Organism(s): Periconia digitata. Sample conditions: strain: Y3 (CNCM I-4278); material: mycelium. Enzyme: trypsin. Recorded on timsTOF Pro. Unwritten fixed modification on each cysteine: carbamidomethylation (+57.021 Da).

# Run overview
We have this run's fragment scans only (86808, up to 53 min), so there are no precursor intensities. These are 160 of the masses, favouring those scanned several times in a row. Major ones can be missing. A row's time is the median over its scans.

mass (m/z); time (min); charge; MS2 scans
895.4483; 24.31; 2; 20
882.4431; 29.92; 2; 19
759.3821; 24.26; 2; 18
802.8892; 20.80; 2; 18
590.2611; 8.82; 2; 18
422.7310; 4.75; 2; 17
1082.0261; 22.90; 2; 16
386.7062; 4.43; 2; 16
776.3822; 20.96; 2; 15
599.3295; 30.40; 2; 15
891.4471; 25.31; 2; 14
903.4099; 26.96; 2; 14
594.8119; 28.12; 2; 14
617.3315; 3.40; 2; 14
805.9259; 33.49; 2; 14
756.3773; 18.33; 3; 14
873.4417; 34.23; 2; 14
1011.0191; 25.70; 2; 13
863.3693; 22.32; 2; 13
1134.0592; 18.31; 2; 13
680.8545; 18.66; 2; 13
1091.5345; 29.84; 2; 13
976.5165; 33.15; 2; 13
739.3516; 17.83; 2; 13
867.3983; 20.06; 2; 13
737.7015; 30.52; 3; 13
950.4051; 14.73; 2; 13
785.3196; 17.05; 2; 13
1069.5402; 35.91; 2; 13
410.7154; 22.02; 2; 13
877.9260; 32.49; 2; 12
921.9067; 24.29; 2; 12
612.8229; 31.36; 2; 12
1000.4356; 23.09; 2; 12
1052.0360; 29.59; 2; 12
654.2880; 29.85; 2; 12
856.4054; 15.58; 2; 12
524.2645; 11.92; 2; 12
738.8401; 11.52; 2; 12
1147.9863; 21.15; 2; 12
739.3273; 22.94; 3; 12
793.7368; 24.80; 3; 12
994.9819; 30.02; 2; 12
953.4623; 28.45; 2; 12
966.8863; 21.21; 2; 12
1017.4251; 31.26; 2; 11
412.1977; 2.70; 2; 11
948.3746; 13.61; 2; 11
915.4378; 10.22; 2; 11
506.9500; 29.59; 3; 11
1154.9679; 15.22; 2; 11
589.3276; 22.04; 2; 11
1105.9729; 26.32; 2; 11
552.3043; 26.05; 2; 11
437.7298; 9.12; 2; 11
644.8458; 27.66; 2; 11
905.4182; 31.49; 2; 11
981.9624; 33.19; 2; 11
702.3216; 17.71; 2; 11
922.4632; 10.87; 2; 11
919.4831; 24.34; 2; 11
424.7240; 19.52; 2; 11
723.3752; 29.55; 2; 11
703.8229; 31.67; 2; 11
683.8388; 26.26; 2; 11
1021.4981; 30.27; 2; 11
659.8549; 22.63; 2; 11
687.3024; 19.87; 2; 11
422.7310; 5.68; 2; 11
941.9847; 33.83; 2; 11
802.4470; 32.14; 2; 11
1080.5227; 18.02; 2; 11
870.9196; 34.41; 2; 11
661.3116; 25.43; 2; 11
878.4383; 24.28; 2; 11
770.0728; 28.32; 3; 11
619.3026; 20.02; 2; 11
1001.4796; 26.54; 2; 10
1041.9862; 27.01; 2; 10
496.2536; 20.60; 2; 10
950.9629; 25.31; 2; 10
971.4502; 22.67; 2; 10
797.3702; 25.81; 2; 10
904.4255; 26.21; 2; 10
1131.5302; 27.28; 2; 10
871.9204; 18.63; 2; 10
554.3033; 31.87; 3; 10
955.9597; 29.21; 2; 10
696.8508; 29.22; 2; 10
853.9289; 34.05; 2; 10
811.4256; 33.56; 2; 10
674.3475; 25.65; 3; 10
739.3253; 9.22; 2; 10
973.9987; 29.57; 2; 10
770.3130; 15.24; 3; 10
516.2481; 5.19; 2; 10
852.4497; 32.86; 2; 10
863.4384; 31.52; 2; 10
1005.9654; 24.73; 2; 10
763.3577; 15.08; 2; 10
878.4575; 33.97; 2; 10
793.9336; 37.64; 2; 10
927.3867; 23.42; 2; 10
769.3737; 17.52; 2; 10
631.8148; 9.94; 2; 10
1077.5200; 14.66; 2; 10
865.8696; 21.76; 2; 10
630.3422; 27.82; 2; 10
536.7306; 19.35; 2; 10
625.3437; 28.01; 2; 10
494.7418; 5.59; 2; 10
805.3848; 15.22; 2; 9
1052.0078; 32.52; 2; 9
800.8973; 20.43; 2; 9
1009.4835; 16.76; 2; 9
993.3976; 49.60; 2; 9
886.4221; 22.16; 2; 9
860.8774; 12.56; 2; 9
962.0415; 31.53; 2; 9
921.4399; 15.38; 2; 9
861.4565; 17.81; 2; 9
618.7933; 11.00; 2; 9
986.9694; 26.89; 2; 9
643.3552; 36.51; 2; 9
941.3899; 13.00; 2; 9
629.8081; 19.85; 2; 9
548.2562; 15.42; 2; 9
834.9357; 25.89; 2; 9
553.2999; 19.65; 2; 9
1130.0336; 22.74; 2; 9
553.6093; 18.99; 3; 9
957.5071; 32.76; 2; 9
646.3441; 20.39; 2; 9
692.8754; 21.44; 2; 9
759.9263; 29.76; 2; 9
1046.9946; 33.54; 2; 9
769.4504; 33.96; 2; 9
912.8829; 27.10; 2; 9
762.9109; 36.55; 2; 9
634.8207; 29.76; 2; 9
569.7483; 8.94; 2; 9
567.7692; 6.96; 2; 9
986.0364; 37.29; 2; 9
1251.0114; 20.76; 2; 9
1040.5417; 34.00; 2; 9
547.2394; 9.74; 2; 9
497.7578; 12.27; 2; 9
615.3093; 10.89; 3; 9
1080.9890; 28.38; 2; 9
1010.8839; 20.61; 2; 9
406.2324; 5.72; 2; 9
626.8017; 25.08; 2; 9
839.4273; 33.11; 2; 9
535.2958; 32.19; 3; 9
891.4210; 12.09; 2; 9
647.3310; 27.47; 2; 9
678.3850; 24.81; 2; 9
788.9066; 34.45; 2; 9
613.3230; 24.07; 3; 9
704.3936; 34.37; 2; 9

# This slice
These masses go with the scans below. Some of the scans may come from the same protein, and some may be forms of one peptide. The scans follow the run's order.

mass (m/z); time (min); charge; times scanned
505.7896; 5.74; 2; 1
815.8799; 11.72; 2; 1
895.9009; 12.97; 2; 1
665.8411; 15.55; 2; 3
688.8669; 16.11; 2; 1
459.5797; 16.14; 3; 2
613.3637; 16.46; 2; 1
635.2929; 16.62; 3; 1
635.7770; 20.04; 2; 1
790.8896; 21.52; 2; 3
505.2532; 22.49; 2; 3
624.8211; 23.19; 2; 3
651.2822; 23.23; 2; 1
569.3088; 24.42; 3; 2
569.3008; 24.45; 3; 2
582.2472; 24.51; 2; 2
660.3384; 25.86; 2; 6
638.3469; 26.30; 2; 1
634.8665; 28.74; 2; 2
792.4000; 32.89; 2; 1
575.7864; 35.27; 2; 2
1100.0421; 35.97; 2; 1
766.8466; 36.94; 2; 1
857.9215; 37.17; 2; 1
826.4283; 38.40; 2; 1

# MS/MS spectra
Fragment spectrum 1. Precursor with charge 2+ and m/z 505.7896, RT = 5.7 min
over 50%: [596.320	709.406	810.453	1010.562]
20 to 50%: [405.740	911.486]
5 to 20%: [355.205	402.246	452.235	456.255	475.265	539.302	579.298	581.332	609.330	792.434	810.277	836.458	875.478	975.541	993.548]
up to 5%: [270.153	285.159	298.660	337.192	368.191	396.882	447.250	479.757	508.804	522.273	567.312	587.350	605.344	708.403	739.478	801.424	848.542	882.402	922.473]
Best candidate: VTTLGHVQR
Chance of being right: 99%
Protein: ATP-dependent 6-phosphofructokinase (PDIGIT_LOCUS13410, A0A9W4XTN0)
Ions assigned: y4++ at 270.153, y5++ at 298.660, y6++ at 355.205, y3 at 402.246, y7++ at 405.740, y8-H2O++ at 447.250, y8++ at 456.255, y4-NH3 at 522.273, y4 at 539.302, y5-NH3 at 579.298, y5 at 596.320, b6 at 609.330, b7 at 708.403, y6 at 709.406, y7-H2O at 792.434, y7 at 810.453, b8 at 836.458, y8 at 911.486, parent at 1010.562

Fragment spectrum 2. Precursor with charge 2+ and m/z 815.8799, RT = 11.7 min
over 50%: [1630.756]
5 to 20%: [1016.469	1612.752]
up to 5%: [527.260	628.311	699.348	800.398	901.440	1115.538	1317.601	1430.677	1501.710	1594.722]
Best candidate: EAIDSVDTTATSHQR
Chance of being right: 99%
Protein: ATP-dependent 6-phosphofructokinase (PDIGIT_LOCUS13410, A0A9W4XTN0)
Ions assigned: y4 at 527.260, y5 at 628.311, y6 at 699.348, y7 at 800.398, y8 at 901.440, y9 at 1016.469, y10 at 1115.538, y12 at 1317.601, y13 at 1430.677, y14 at 1501.710, parent at 1630.756

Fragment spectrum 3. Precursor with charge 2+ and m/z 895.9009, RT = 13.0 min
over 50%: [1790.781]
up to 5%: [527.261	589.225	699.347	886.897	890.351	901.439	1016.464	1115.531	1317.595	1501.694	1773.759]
Compared with scan 2, this peptide measures about 160.04 Da heavier. Recurring here: scan 2's y4, y6, y8, y9, y10, y12 and y14.
Best candidate: CEAIDSVDTTATSHQR
Chance of being right: 90%
Protein: ATP-dependent 6-phosphofructokinase (PDIGIT_LOCUS13410, A0A9W4XTN0)
Ions assigned: y4 at 527.261, b5 at 589.225, y6 at 699.347, parent-H2O++ at 886.897, b8 at 890.351, y8 at 901.439, y9 at 1016.464, y10 at 1115.531, y12 at 1317.595, y14 at 1501.694, parent at 1790.781

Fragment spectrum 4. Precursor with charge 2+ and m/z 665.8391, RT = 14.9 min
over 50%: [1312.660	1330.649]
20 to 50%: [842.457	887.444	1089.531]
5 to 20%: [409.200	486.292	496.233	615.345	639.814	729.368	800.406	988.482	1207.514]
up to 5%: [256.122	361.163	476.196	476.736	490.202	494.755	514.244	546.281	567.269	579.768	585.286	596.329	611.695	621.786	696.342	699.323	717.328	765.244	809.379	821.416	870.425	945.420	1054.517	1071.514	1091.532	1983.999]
Best candidate: QITTSADQPELK
Chance of being right: 99%
Protein: ATP-dependent 6-phosphofructokinase (PDIGIT_LOCUS13410, A0A9W4XTN0)
Ions assigned: y4 at 486.292, y9++ at 494.755, b5-NH3 at 514.244, b6-NH3 at 585.286, y5-H2O at 596.329, b7-H2O at 699.323, b7 at 717.328, y6 at 729.368, y7 at 800.406, y8-NH3 at 870.425, y8 at 887.444, y9 at 988.482, b10 at 1071.514, y10 at 1089.531

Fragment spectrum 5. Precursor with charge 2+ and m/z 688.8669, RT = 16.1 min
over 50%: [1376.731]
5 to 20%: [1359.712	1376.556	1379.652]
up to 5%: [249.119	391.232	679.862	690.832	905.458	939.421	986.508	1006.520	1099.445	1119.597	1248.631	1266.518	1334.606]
Best candidate: KELTSEQVAPFK
Chance of being right: 90%
Protein: ATP-dependent 6-phosphofructokinase (PDIGIT_LOCUS13410, A0A9W4XTN0)
Ions assigned: y3 at 391.232, parent-H2O++ at 679.862, y8 at 905.458, b9 at 986.508, y9 at 1006.520, y10 at 1119.597, y11 at 1248.631, parent at 1376.731

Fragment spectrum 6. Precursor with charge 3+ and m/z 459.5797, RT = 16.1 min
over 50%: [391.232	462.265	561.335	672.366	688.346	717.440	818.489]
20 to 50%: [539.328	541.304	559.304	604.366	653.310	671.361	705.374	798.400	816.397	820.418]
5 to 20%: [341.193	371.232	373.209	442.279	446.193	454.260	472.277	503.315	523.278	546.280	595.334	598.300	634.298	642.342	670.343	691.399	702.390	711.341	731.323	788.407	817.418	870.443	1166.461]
Best candidate: KELTSEQVAPFK
Chance of being right: 99%
Protein: ATP-dependent 6-phosphofructokinase (PDIGIT_LOCUS13410, A0A9W4XTN0)
Ions assigned: b3 at 371.232, y3 at 391.232, b4-H2O at 454.260, y4 at 462.265, b4 at 472.277, b5-H2O at 541.304, b5 at 559.304, y5 at 561.335, b6-H2O at 670.343, y6-NH3 at 672.366, b6 at 688.346, a7 at 788.407, b7-H2O at 798.400, b7 at 816.397

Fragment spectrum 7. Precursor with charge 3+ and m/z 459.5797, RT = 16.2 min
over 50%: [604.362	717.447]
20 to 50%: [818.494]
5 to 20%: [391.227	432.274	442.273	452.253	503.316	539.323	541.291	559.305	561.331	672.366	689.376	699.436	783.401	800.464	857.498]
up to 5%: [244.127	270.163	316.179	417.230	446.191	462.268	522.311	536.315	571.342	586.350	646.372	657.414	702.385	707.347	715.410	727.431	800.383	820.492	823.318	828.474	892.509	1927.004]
The same precursor as scan 6 and at about the same time. The peaks in common include scan 6's b5, y3, y4 and y5.
Best candidate: KELTSEQVAPFK
Chance of being right: 90%
Protein: ATP-dependent 6-phosphofructokinase (PDIGIT_LOCUS13410, A0A9W4XTN0)
Ions assigned: y3 at 391.227, y4 at 462.268, b5-H2O at 541.291, b5 at 559.305, y5 at 561.331, y6-NH3 at 672.366

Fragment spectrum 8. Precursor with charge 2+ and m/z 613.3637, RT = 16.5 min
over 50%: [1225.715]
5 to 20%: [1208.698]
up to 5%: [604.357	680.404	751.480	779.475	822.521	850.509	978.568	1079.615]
Best candidate: RPLLEAVAQTK
Chance of being right: 90%
Protein: ATP-dependent 6-phosphofructokinase (PDIGIT_LOCUS13410, A0A9W4XTN0)
Ions assigned: parent-H2O++ at 604.357, b6 at 680.404, a7 at 751.480, b7 at 779.475, a8 at 822.521, b8 at 850.509, b9 at 978.568, b10 at 1079.615, parent at 1225.715

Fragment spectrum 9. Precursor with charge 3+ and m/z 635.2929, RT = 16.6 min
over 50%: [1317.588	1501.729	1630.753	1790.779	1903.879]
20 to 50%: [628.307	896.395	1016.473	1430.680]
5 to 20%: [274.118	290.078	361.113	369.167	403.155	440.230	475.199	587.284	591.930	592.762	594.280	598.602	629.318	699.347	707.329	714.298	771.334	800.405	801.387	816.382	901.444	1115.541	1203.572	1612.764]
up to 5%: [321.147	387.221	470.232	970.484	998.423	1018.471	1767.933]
Compared with scan 3, the neutral mass is about 113.07 Da heavier. Recurring here: that scan's y6, y8, y9, y10 and y12.
Best candidate: ICEAIDSVDTTATSHQR
Chance of being right: 99%
Protein: ATP-dependent 6-phosphofructokinase (PDIGIT_LOCUS13410, A0A9W4XTN0)
Ions assigned: b2 at 274.118, internal CE at 290.078, internal CEA at 361.113, b3 at 403.155, y3 at 440.230, b5 at 587.284, y5 at 628.307, y6 at 699.347, y13-NH3++ at 707.329, b7-H2O at 771.334, y7 at 800.405, y8 at 901.444, y9 at 1016.473, y10 at 1115.541, y12 at 1317.588, y13 at 1430.680, y14 at 1501.729, y15-H2O at 1612.764, y15 at 1630.753, y16 at 1790.779, parent at 1903.879

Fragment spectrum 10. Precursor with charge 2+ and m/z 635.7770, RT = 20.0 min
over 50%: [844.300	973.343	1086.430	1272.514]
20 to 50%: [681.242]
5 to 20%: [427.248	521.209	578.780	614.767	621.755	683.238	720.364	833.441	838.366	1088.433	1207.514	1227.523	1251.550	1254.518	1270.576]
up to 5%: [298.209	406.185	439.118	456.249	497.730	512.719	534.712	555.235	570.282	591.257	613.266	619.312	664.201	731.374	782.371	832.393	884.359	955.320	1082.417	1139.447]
Best candidate: ALIEYCDACR
Chance of being right: 99%
Protein: ATP-dependent 6-phosphofructokinase (PDIGIT_LOCUS13410, A0A9W4XTN0)
Ions assigned: b3 at 298.209, y3 at 406.185, b4 at 427.248, y4 at 521.209, y8-H2O++ at 534.712, y9-H2O++ at 591.257, y5-NH3 at 664.201, y5 at 681.242, y6 at 844.300, y7-H2O at 955.320, y7 at 973.343, y8 at 1086.430

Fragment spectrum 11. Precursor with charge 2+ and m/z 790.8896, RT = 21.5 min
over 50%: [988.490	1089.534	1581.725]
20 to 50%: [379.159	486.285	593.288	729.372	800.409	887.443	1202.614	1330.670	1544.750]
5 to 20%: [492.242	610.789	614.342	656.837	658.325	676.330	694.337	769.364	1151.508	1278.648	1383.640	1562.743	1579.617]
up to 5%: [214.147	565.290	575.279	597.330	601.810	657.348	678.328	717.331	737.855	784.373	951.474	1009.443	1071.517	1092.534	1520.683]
Against scan 4, this peptide measures about 250.10 Da heavier. Shared peaks include scan 4's y4, y6, y7, y8, y9 and y10.
Best candidate: SYQITTSADQPELK
Chance of being right: 99%
Protein: ATP-dependent 6-phosphofructokinase (PDIGIT_LOCUS13410, A0A9W4XTN0)
Ions assigned: b3 at 379.159, y4 at 486.285, b4 at 492.242, a5 at 565.290, b5-H2O at 575.279, b5 at 593.288, y5-NH3 at 597.330, y11++ at 601.810, y5 at 614.342, y12-H2O++ at 656.837, b6-H2O at 676.330, b6 at 694.337, y6 at 729.372, y7 at 800.409, y8 at 887.443, y9 at 988.490, y10-H2O at 1071.517, y10 at 1089.534, y11 at 1202.614, y12 at 1330.670

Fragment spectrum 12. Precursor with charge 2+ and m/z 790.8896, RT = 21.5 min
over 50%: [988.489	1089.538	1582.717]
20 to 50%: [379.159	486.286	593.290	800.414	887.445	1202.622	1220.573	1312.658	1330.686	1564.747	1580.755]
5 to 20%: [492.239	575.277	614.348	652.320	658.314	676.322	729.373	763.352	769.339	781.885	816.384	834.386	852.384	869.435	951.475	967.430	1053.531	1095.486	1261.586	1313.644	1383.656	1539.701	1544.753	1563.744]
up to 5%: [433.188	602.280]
Same precursor as scan 11 and at about the same time. The peaks in common include scan 11's y5, y6, y7, y8, y9, y10, y11 and y12.
Best candidate: SYQITTSADQPELK
Chance of being right: 99%
Protein: ATP-dependent 6-phosphofructokinase (PDIGIT_LOCUS13410, A0A9W4XTN0)
Ions assigned: b3 at 379.159, y4 at 486.286, b4 at 492.239, b5-H2O at 575.277, b5 at 593.290, y5 at 614.348, b6-H2O at 676.322, y6 at 729.373, b7-H2O at 763.352, parent-H2O++ at 781.885, y7 at 800.414, b8-H2O at 834.386, y8-H2O at 869.435, y8 at 887.445, b9 at 967.430, y9 at 988.489, y10 at 1089.538, b10 at 1095.486, y11 at 1202.622, y12-H2O at 1312.658, y12-NH3 at 1313.644, y12 at 1330.686

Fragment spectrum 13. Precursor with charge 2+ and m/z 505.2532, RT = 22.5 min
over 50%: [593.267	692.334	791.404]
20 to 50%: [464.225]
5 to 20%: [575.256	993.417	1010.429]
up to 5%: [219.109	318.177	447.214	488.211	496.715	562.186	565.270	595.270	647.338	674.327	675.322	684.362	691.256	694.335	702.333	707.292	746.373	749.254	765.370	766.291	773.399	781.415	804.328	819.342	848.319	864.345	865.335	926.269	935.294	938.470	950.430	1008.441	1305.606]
Best candidate: AFVVETMGR
Chance of being right: 99%
Protein: ATP-dependent 6-phosphofructokinase (PDIGIT_LOCUS13410, A0A9W4XTN0)
Ions assigned: b2 at 219.109, b3 at 318.177, y4 at 464.225, y5-H2O at 575.256, y5 at 593.267, b6 at 647.338, y6-H2O at 674.327, y6 at 692.334, y7-H2O at 773.399, y7 at 791.404, y8 at 938.470

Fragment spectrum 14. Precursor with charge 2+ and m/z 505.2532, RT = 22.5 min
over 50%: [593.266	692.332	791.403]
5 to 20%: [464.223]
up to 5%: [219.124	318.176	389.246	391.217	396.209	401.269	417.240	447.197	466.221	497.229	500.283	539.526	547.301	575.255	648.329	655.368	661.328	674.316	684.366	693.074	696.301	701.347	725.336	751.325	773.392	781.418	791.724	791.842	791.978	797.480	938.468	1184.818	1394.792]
Same precursor as scan 13 and at about the same time. The peaks in common include scan 13's b3, y4, y5, y6, y7 and y8.
Best candidate: AFVVETMGR
Chance of being right: 99%
Protein: ATP-dependent 6-phosphofructokinase (PDIGIT_LOCUS13410, A0A9W4XTN0)
Ions assigned: b3 at 318.176, y7++ at 396.209, b4 at 417.240, y4-NH3 at 447.197, y4 at 464.223, y5-H2O at 575.255, y5 at 593.266, y6-H2O at 674.316, y6 at 692.332, y7-H2O at 773.392, y7 at 791.403, y8 at 938.468

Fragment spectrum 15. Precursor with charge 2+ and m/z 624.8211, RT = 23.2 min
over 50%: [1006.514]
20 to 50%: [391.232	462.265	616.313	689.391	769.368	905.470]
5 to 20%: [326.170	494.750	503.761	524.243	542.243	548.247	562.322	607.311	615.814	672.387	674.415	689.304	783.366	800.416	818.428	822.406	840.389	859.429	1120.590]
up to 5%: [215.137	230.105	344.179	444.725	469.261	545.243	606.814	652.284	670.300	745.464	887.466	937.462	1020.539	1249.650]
Compared with scan 6, the neutral mass is about 128.09 Da lighter. Recurring here: scan 6's y3 and y4. Shifted by that mass: that scan's b4 to 344.179 (b3 here).
Best candidate: ELTSEQVAPFK
Chance of being right: 99%
Protein: ATP-dependent 6-phosphofructokinase (PDIGIT_LOCUS13410, A0A9W4XTN0)
Ions assigned: a2 at 215.137, b3-H2O at 326.170, b3 at 344.179, y3 at 391.232, y8-NH3++ at 444.725, y4 at 462.265, y9-H2O++ at 494.750, y9++ at 503.761, b5-H2O at 542.243, parent-H2O++ at 615.814, parent-NH3++ at 616.313, b6-H2O at 670.300, y6 at 689.391, b7-H2O at 769.368, y7-H2O at 800.416, y7 at 818.428, y8-H2O at 887.466, y8 at 905.470, b9-H2O at 937.462, y9 at 1006.514

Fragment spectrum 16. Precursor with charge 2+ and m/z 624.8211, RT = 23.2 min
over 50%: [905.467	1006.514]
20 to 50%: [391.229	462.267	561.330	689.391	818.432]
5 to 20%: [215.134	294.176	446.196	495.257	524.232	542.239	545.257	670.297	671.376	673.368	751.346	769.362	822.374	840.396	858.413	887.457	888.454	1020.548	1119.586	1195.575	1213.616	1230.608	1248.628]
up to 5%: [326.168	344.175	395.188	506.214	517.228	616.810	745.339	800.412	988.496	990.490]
The same precursor as scan 15 and at about the same time. Shared peaks include scan 15's b3, y3, y4, y6, y7, y8 and y9.
Best candidate: ELTSEQVAPFK
Chance of being right: 99%
Protein: ATP-dependent 6-phosphofructokinase (PDIGIT_LOCUS13410, A0A9W4XTN0)
Ions assigned: a2 at 215.134, y2 at 294.176, b3-H2O at 326.168, b3 at 344.175, y3 at 391.229, y4 at 462.267, y9-NH3++ at 495.257, b5-H2O at 542.239, y5 at 561.330, b6-H2O at 670.297, y6 at 689.391, b7-H2O at 769.362, y7-H2O at 800.412, y7 at 818.432, b8-H2O at 840.396, b8 at 858.413, y8-H2O at 887.457, y8-NH3 at 888.454, y8 at 905.467, y9-H2O at 988.496, y9 at 1006.514, y10 at 1119.586, parent at 1248.628

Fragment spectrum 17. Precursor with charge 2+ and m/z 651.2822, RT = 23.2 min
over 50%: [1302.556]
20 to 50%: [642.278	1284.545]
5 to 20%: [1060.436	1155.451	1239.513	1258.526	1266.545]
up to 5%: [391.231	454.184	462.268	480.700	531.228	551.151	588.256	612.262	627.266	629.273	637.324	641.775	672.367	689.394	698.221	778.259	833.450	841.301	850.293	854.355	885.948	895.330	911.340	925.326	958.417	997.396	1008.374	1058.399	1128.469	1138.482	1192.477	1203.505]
Best candidate: ELTSEQVAPFK and an iron(III) ion in place of three protons (+52.911 Da), position not fixed by the fragments
Chance of being right: 40%
Protein: ATP-dependent 6-phosphofructokinase (PDIGIT_LOCUS13410, A0A9W4XTN0), if the peptide is right
Ions assigned: y3 at 391.231, y4 at 462.268, parent-H2O++ at 642.278, y6-NH3 at 672.367, y6 at 689.394, b8 at 911.340, b9 at 1008.374, b10 at 1155.451

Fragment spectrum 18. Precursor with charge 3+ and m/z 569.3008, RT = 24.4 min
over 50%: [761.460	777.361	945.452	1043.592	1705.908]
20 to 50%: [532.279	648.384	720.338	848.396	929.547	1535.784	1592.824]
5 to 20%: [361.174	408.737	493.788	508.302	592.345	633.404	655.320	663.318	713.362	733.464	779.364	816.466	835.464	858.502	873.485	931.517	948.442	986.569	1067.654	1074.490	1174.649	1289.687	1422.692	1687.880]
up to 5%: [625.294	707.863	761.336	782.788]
Best candidate: IGIIHVGAPAGGMNAATR
Chance of being right: 99%
Protein: ATP-dependent 6-phosphofructokinase (PDIGIT_LOCUS13410, A0A9W4XTN0)
Ions assigned: b11++ at 493.788, y5 at 532.279, b6 at 633.404, y14++ at 655.320, y6 at 663.318, y7 at 720.338, a8 at 733.464, b8 at 761.460, y8 at 777.361, y9 at 848.396, b10 at 929.547, y10 at 945.452, b11 at 986.569, b12 at 1043.592, y16 at 1535.784, y17 at 1592.824, parent at 1705.908

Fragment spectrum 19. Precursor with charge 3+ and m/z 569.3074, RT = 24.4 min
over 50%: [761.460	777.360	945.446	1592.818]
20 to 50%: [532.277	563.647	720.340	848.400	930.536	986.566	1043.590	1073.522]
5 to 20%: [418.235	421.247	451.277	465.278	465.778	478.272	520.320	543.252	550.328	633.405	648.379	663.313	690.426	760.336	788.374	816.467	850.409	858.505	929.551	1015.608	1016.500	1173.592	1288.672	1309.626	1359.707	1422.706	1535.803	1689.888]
Same precursor as scan 18 and at about the same time. Recurring here: scan 18's y5, y6, y7, y8, y9, y10, y16 and y17.
Best candidate: IGIIHVGAPAGGMNAATR
Chance of being right: 99%
Protein: ATP-dependent 6-phosphofructokinase (PDIGIT_LOCUS13410, A0A9W4XTN0)
Ions assigned: y4 at 418.235, b10++ at 465.278, y5 at 532.277, b6 at 633.405, y6 at 663.313, b7 at 690.426, y7 at 720.340, y8-NH3 at 760.336, b8 at 761.460, y8 at 777.360, y9 at 848.400, b9 at 858.505, b10 at 929.551, y10 at 945.446, b11 at 986.566, y11 at 1016.500, b12 at 1043.590, y12 at 1073.522, b14 at 1288.672, y14 at 1309.626, b15 at 1359.707, y15 at 1422.706, y16 at 1535.803, y17 at 1592.818

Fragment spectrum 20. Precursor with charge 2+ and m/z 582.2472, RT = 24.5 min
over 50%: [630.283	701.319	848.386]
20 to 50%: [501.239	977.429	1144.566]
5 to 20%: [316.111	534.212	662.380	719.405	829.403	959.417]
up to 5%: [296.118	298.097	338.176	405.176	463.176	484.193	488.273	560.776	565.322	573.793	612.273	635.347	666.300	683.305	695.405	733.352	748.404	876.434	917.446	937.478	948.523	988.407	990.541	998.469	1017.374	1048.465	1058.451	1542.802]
Best candidate: DAEFAEYYR
Chance of being right: 99%
Protein: ATP-dependent 6-phosphofructokinase (PDIGIT_LOCUS13410, A0A9W4XTN0)
Ions assigned: b3-H2O at 298.097, b3 at 316.111, y2 at 338.176, b4 at 463.176, y3 at 501.239, b5 at 534.212, y4-H2O at 612.273, y4 at 630.283, y5-H2O at 683.305, y5 at 701.319, y6 at 848.386, y7-H2O at 959.417, y7 at 977.429, y8 at 1048.465

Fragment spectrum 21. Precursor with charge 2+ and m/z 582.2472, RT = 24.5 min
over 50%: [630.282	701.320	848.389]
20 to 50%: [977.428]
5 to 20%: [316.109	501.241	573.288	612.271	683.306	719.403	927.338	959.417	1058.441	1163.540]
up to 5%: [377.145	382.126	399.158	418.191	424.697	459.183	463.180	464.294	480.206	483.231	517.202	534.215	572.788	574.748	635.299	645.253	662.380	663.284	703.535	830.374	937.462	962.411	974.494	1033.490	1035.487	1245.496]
The same precursor as scan 20 and at about the same time. The peaks in common include scan 20's b3, b4, b5, y3, y4, y5, y6 and y7.
Best candidate: DAEFAEYYR
Chance of being right: 99%
Protein: ATP-dependent 6-phosphofructokinase (PDIGIT_LOCUS13410, A0A9W4XTN0)
Ions assigned: b3 at 316.109, y6++ at 424.697, b4 at 463.180, y3-H2O at 483.231, y3 at 501.241, b5 at 534.215, y4-H2O at 612.271, y4 at 630.282, y5-H2O at 683.306, y5 at 701.320, y6-H2O at 830.374, y6 at 848.389, y7-H2O at 959.417, y7 at 977.428

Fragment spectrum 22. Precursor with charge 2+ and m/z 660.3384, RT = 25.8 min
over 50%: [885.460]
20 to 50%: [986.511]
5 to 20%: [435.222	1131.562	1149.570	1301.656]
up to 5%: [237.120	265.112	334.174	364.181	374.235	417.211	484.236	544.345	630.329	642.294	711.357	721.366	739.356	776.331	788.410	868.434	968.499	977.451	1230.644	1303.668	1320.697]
Best candidate: AVYTPEDGINLK
Chance of being right: 99%
Protein: ATP-dependent 6-phosphofructokinase (PDIGIT_LOCUS13410, A0A9W4XTN0)
Ions assigned: b3 at 334.174, y3 at 374.235, b4-H2O at 417.211, b4 at 435.222, y5 at 544.345, b7 at 776.331, y7 at 788.410, y8-NH3 at 868.434, y8 at 885.460, y9-H2O at 968.499, y9 at 986.511, y10-H2O at 1131.562, y10 at 1149.570, y11-H2O at 1230.644

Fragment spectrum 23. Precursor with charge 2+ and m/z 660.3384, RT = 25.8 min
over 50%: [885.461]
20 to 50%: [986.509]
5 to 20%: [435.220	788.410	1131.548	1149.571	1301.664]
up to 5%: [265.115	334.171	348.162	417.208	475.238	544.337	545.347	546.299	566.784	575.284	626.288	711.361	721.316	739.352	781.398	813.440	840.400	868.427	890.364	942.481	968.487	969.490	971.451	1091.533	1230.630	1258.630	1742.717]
The same precursor as scan 22 and at about the same time. Shared peaks include that scan's b3, b4, y5, y7, y8, y9 and y10.
Best candidate: AVYTPEDGINLK
Chance of being right: 90%
Protein: ATP-dependent 6-phosphofructokinase (PDIGIT_LOCUS13410, A0A9W4XTN0)
Ions assigned: internal YT at 265.115, b3 at 334.171, b4-H2O at 417.208, b4 at 435.220, y5 at 544.337, y10++ at 575.284, y7 at 788.410, y8-NH3 at 868.427, y8 at 885.461, y9-H2O at 968.487, y9-NH3 at 969.490, y9 at 986.509, y10-H2O at 1131.548, y10 at 1149.571, y11-H2O at 1230.630

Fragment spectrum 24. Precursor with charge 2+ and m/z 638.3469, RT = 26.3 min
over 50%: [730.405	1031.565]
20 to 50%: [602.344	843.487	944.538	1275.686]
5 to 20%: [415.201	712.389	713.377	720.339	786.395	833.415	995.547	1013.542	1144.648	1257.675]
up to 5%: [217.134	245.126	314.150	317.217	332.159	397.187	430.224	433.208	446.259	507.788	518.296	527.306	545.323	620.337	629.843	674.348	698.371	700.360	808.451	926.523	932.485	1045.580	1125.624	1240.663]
Best candidate: MLSTLQGVEAVK
Chance of being right: 99%
Protein: ATP-dependent 6-phosphofructokinase (PDIGIT_LOCUS13410, A0A9W4XTN0)
Ions assigned: a2 at 217.134, b2 at 245.126, b3-H2O at 314.150, y3 at 317.217, b3 at 332.159, b4-H2O at 415.201, internal STLQ at 430.224, b4 at 433.208, y4 at 446.259, y5-H2O at 527.306, y5 at 545.323, y6 at 602.344, parent-NH3++ at 629.843, b6 at 674.348, y7-H2O at 712.389, y7-NH3 at 713.377, y7 at 730.405, y8 at 843.487, y9-H2O at 926.523, y9 at 944.538, y10-H2O at 1013.542, y10 at 1031.565, y11 at 1144.648, parent at 1275.686

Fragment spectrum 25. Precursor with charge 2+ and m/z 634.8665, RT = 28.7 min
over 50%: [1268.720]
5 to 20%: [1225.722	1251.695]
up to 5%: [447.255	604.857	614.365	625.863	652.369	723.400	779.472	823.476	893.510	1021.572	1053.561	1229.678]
Best candidate: [+43.0058]-RPLLEAVAQTK
Chance of being right: 30%
Protein: ATP-dependent 6-phosphofructokinase (PDIGIT_LOCUS13410, A0A9W4XTN0), if the peptide is right
Ions assigned: y4 at 447.255, parent-H2O++ at 625.863, b5 at 652.369, b8 at 893.510, b9 at 1021.572

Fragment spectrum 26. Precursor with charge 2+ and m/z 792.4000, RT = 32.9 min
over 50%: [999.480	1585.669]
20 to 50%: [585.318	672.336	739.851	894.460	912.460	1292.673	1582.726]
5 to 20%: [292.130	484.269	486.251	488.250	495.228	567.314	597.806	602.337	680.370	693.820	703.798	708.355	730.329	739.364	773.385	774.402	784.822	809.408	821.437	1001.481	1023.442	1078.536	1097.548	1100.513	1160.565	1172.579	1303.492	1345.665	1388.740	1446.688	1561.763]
Best candidate: AVLEATPETPSPVIC
Chance of being right: 90%
Protein: ATP-dependent 6-phosphofructokinase (PDIGIT_LOCUS13410, A0A9W4XTN0)
Ions assigned: y2 at 292.130, b5 at 484.269, y4 at 488.250, b6-H2O at 567.314, b6 at 585.318, y6 at 672.336, y7 at 773.385, b9-H2O at 894.460, b9 at 912.460, y9 at 999.480, b11-H2O at 1078.536, y10 at 1100.513, b13 at 1292.673

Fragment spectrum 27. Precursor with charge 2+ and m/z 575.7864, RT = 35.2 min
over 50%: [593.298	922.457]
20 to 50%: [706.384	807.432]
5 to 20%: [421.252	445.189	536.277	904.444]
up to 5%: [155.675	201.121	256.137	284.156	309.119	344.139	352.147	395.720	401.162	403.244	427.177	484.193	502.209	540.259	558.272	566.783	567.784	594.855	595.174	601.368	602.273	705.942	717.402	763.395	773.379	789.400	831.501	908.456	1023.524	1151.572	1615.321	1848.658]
Best candidate: DIDTLGDVFR
Chance of being right: 99%
Protein: ATP-dependent 6-phosphofructokinase (PDIGIT_LOCUS13410, A0A9W4XTN0)
Ions assigned: a2 at 201.121, b3 at 344.139, y3-H2O at 403.244, y3 at 421.252, b4-H2O at 427.177, b4 at 445.189, y4 at 536.277, b5-H2O at 540.259, b5 at 558.272, parent-H2O++ at 566.783, y5 at 593.298, y6 at 706.384, y7 at 807.432, y8-H2O at 904.444, y8 at 922.457

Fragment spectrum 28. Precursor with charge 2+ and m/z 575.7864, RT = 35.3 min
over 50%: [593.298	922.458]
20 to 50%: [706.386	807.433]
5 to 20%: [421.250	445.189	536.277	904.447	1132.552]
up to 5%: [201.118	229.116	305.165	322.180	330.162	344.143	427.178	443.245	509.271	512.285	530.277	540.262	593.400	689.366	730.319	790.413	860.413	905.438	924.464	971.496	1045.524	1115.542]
Same precursor as scan 27 and at about the same time. Recurring here: that scan's b3, b4, y3, y4, y5, y6, y7 and y8.
Best candidate: DIDTLGDVFR
Chance of being right: 99%
Protein: ATP-dependent 6-phosphofructokinase (PDIGIT_LOCUS13410, A0A9W4XTN0)
Ions assigned: a2 at 201.118, b2 at 229.116, y2 at 322.180, internal IDT at 330.162, b3 at 344.143, y3 at 421.250, b4-H2O at 427.178, internal IDTL at 443.245, b4 at 445.189, y9-H2O++ at 509.271, y4 at 536.277, b5-H2O at 540.262, y5 at 593.298, y6 at 706.386, b7 at 730.319, y7-NH3 at 790.413, y7 at 807.433, y8-H2O at 904.447, y8-NH3 at 905.438, y8 at 922.458

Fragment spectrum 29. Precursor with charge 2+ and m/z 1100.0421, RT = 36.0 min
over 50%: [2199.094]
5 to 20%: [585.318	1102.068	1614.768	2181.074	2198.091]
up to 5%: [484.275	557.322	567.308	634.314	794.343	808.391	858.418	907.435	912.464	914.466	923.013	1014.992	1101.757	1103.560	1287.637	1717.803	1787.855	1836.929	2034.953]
Relative to scan 26, this peptide measures about 615.28 Da heavier. Shared peaks include that scan's b5, b6 and b9. Shifted by that mass: that scan's y2 to 907.435 (y7 here), y6 to 1287.637 (y11 here), y9 to 1614.768 (y14 here).
Best candidate: AVLEATPETPSPVICMIENK
Chance of being right: 90%
Protein: ATP-dependent 6-phosphofructokinase (PDIGIT_LOCUS13410, A0A9W4XTN0)
Ions assigned: b5 at 484.275, b6-H2O at 567.308, b6 at 585.318, y5 at 634.314, y6 at 794.343, y15++ at 858.418, y7 at 907.435, b9 at 912.464, y18++ at 1014.992, y9 at 1103.560, y11 at 1287.637, y14 at 1614.768, b19-H2O at 2034.953, parent at 2199.094

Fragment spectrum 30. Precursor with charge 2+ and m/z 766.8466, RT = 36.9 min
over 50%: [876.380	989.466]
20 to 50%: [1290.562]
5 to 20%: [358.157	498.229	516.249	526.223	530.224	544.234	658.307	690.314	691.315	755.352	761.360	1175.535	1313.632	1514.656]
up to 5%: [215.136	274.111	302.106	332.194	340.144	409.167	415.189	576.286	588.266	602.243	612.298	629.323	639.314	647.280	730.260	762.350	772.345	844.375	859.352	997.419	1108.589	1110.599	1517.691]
Best candidate: EIDWLDADGWANK
Chance of being right: 99%
Protein: ATP-dependent 6-phosphofructokinase (PDIGIT_LOCUS13410, A0A9W4XTN0)
Ions assigned: a2 at 215.136, y3 at 332.194, b3-H2O at 340.144, b3 at 358.157, b4-H2O at 526.223, b4 at 544.234, y10++ at 588.266, b5-H2O at 639.314, y6 at 690.314, y7 at 761.360, b6 at 772.345, y8-NH3 at 859.352, y8 at 876.380, y9 at 989.466, b9-H2O at 997.419, y10 at 1175.535, y11 at 1290.562

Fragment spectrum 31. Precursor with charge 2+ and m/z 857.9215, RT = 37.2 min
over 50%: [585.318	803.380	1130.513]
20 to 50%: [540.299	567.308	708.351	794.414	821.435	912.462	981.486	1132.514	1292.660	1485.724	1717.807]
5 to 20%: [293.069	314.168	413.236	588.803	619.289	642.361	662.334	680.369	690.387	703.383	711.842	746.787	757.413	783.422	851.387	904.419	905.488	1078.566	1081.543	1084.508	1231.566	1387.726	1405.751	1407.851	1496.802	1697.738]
Relative to scan 26, this peptide measures about 131.04 Da heavier. The peaks in common include scan 26's b6, b9 and b13. Moved by the same mass: scan 26's y4 to 619.289 (y5 here), y6 to 803.380 (y7 here), y7 to 904.419 (y8 here), y9 to 1130.513 (y10 here), y10 to 1231.566 (y11 here).
Best candidate: AVLEATPETPSPVICM
Chance of being right: 99%
Protein: ATP-dependent 6-phosphofructokinase (PDIGIT_LOCUS13410, A0A9W4XTN0)
Ions assigned: internal LEA at 314.168, b4 at 413.236, b6-H2O at 567.308, b6 at 585.318, y5 at 619.289, y7 at 803.380, y8 at 904.419, b9 at 912.462, y10 at 1130.513, y11 at 1231.566, b13 at 1292.660, b14-H2O at 1387.726, b14 at 1405.751

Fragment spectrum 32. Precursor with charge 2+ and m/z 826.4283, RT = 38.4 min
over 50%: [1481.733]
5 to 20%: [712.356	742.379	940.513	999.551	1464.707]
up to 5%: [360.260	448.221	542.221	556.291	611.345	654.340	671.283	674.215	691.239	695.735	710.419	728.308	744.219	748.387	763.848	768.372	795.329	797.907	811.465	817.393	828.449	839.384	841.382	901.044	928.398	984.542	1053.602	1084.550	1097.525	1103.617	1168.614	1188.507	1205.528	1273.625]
Best candidate: GLPSEDIETVAFVFK
Chance of being right: 99%
Protein: ATP-dependent 6-phosphofructokinase (PDIGIT_LOCUS13410, A0A9W4XTN0)
Ions assigned: y5 at 611.345, internal PSEDIE at 671.283, y6 at 710.419, b7 at 712.356, y14++ at 797.907, y7 at 811.465, b8 at 841.382, y8 at 940.513, y9 at 1053.602, y10 at 1168.614, y13-NH3 at 1464.707, y13 at 1481.733

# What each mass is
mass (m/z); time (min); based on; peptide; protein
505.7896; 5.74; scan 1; VTTLGHVQR; ATP-dependent 6-phosphofructokinase (A0A9W4XTN0)
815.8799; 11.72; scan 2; EAIDSVDTTATSHQR; ATP-dependent 6-phosphofructokinase (A0A9W4XTN0)
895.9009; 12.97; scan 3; CEAIDSVDTTATSHQR; ATP-dependent 6-phosphofructokinase (A0A9W4XTN0)
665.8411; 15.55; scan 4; QITTSADQPELK; ATP-dependent 6-phosphofructokinase (A0A9W4XTN0)
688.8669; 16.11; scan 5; KELTSEQVAPFK; ATP-dependent 6-phosphofructokinase (A0A9W4XTN0)
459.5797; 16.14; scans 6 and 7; KELTSEQVAPFK; ATP-dependent 6-phosphofructokinase (A0A9W4XTN0)
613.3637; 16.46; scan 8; RPLLEAVAQTK; ATP-dependent 6-phosphofructokinase (A0A9W4XTN0)
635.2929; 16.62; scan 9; ICEAIDSVDTTATSHQR; ATP-dependent 6-phosphofructokinase (A0A9W4XTN0)
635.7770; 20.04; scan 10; ALIEYCDACR; ATP-dependent 6-phosphofructokinase (A0A9W4XTN0)
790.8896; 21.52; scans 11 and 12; SYQITTSADQPELK; ATP-dependent 6-phosphofructokinase (A0A9W4XTN0)
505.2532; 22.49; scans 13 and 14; AFVVETMGR; ATP-dependent 6-phosphofructokinase (A0A9W4XTN0)
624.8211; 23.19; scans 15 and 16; ELTSEQVAPFK; ATP-dependent 6-phosphofructokinase (A0A9W4XTN0)
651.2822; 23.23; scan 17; ELTSEQVAPFK with an iron(III) ion in place of three protons (+52.911 Da) (unlocalised) (only a guess); ATP-dependent 6-phosphofructokinase (A0A9W4XTN0), if the peptide is right
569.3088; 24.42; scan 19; IGIIHVGAPAGGMNAATR; ATP-dependent 6-phosphofructokinase (A0A9W4XTN0)
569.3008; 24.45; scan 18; IGIIHVGAPAGGMNAATR; ATP-dependent 6-phosphofructokinase (A0A9W4XTN0)
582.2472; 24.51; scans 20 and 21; DAEFAEYYR; ATP-dependent 6-phosphofructokinase (A0A9W4XTN0)
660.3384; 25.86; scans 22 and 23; AVYTPEDGINLK; ATP-dependent 6-phosphofructokinase (A0A9W4XTN0)
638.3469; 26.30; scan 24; MLSTLQGVEAVK; ATP-dependent 6-phosphofructokinase (A0A9W4XTN0)
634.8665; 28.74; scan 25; [+43.0058]-RPLLEAVAQTK (only a guess); ATP-dependent 6-phosphofructokinase (A0A9W4XTN0), if the peptide is right
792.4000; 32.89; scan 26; AVLEATPETPSPVIC; ATP-dependent 6-phosphofructokinase (A0A9W4XTN0)
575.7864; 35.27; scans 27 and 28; DIDTLGDVFR; ATP-dependent 6-phosphofructokinase (A0A9W4XTN0)
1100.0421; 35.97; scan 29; AVLEATPETPSPVICMIENK; ATP-dependent 6-phosphofructokinase (A0A9W4XTN0)
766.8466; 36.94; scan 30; EIDWLDADGWANK; ATP-dependent 6-phosphofructokinase (A0A9W4XTN0)
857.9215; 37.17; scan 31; AVLEATPETPSPVICM; ATP-dependent 6-phosphofructokinase (A0A9W4XTN0)
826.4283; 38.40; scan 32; GLPSEDIETVAFVFK; ATP-dependent 6-phosphofructokinase (A0A9W4XTN0)

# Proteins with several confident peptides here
- Scans 1, 2, 3, 4, 5, 6, 7, 8, 9, 10, 11, 12, 13, 14, 15, 16, 18, 19, 20, 21, 22, 23, 24, 26, 27, 28, 29, 30, 31 and 32: 21 peptides of ATP-dependent 6-phosphofructokinase (PDIGIT_LOCUS13410, A0A9W4XTN0). These scans cover residues 142-153, 184-209, 291-299, 309-340, 344-354, 373-395, 404-421, 458-470, 480-494, 556-565, 600-611 and 616-625 of its 771 residues. Scans 17 and 25 may belong here too.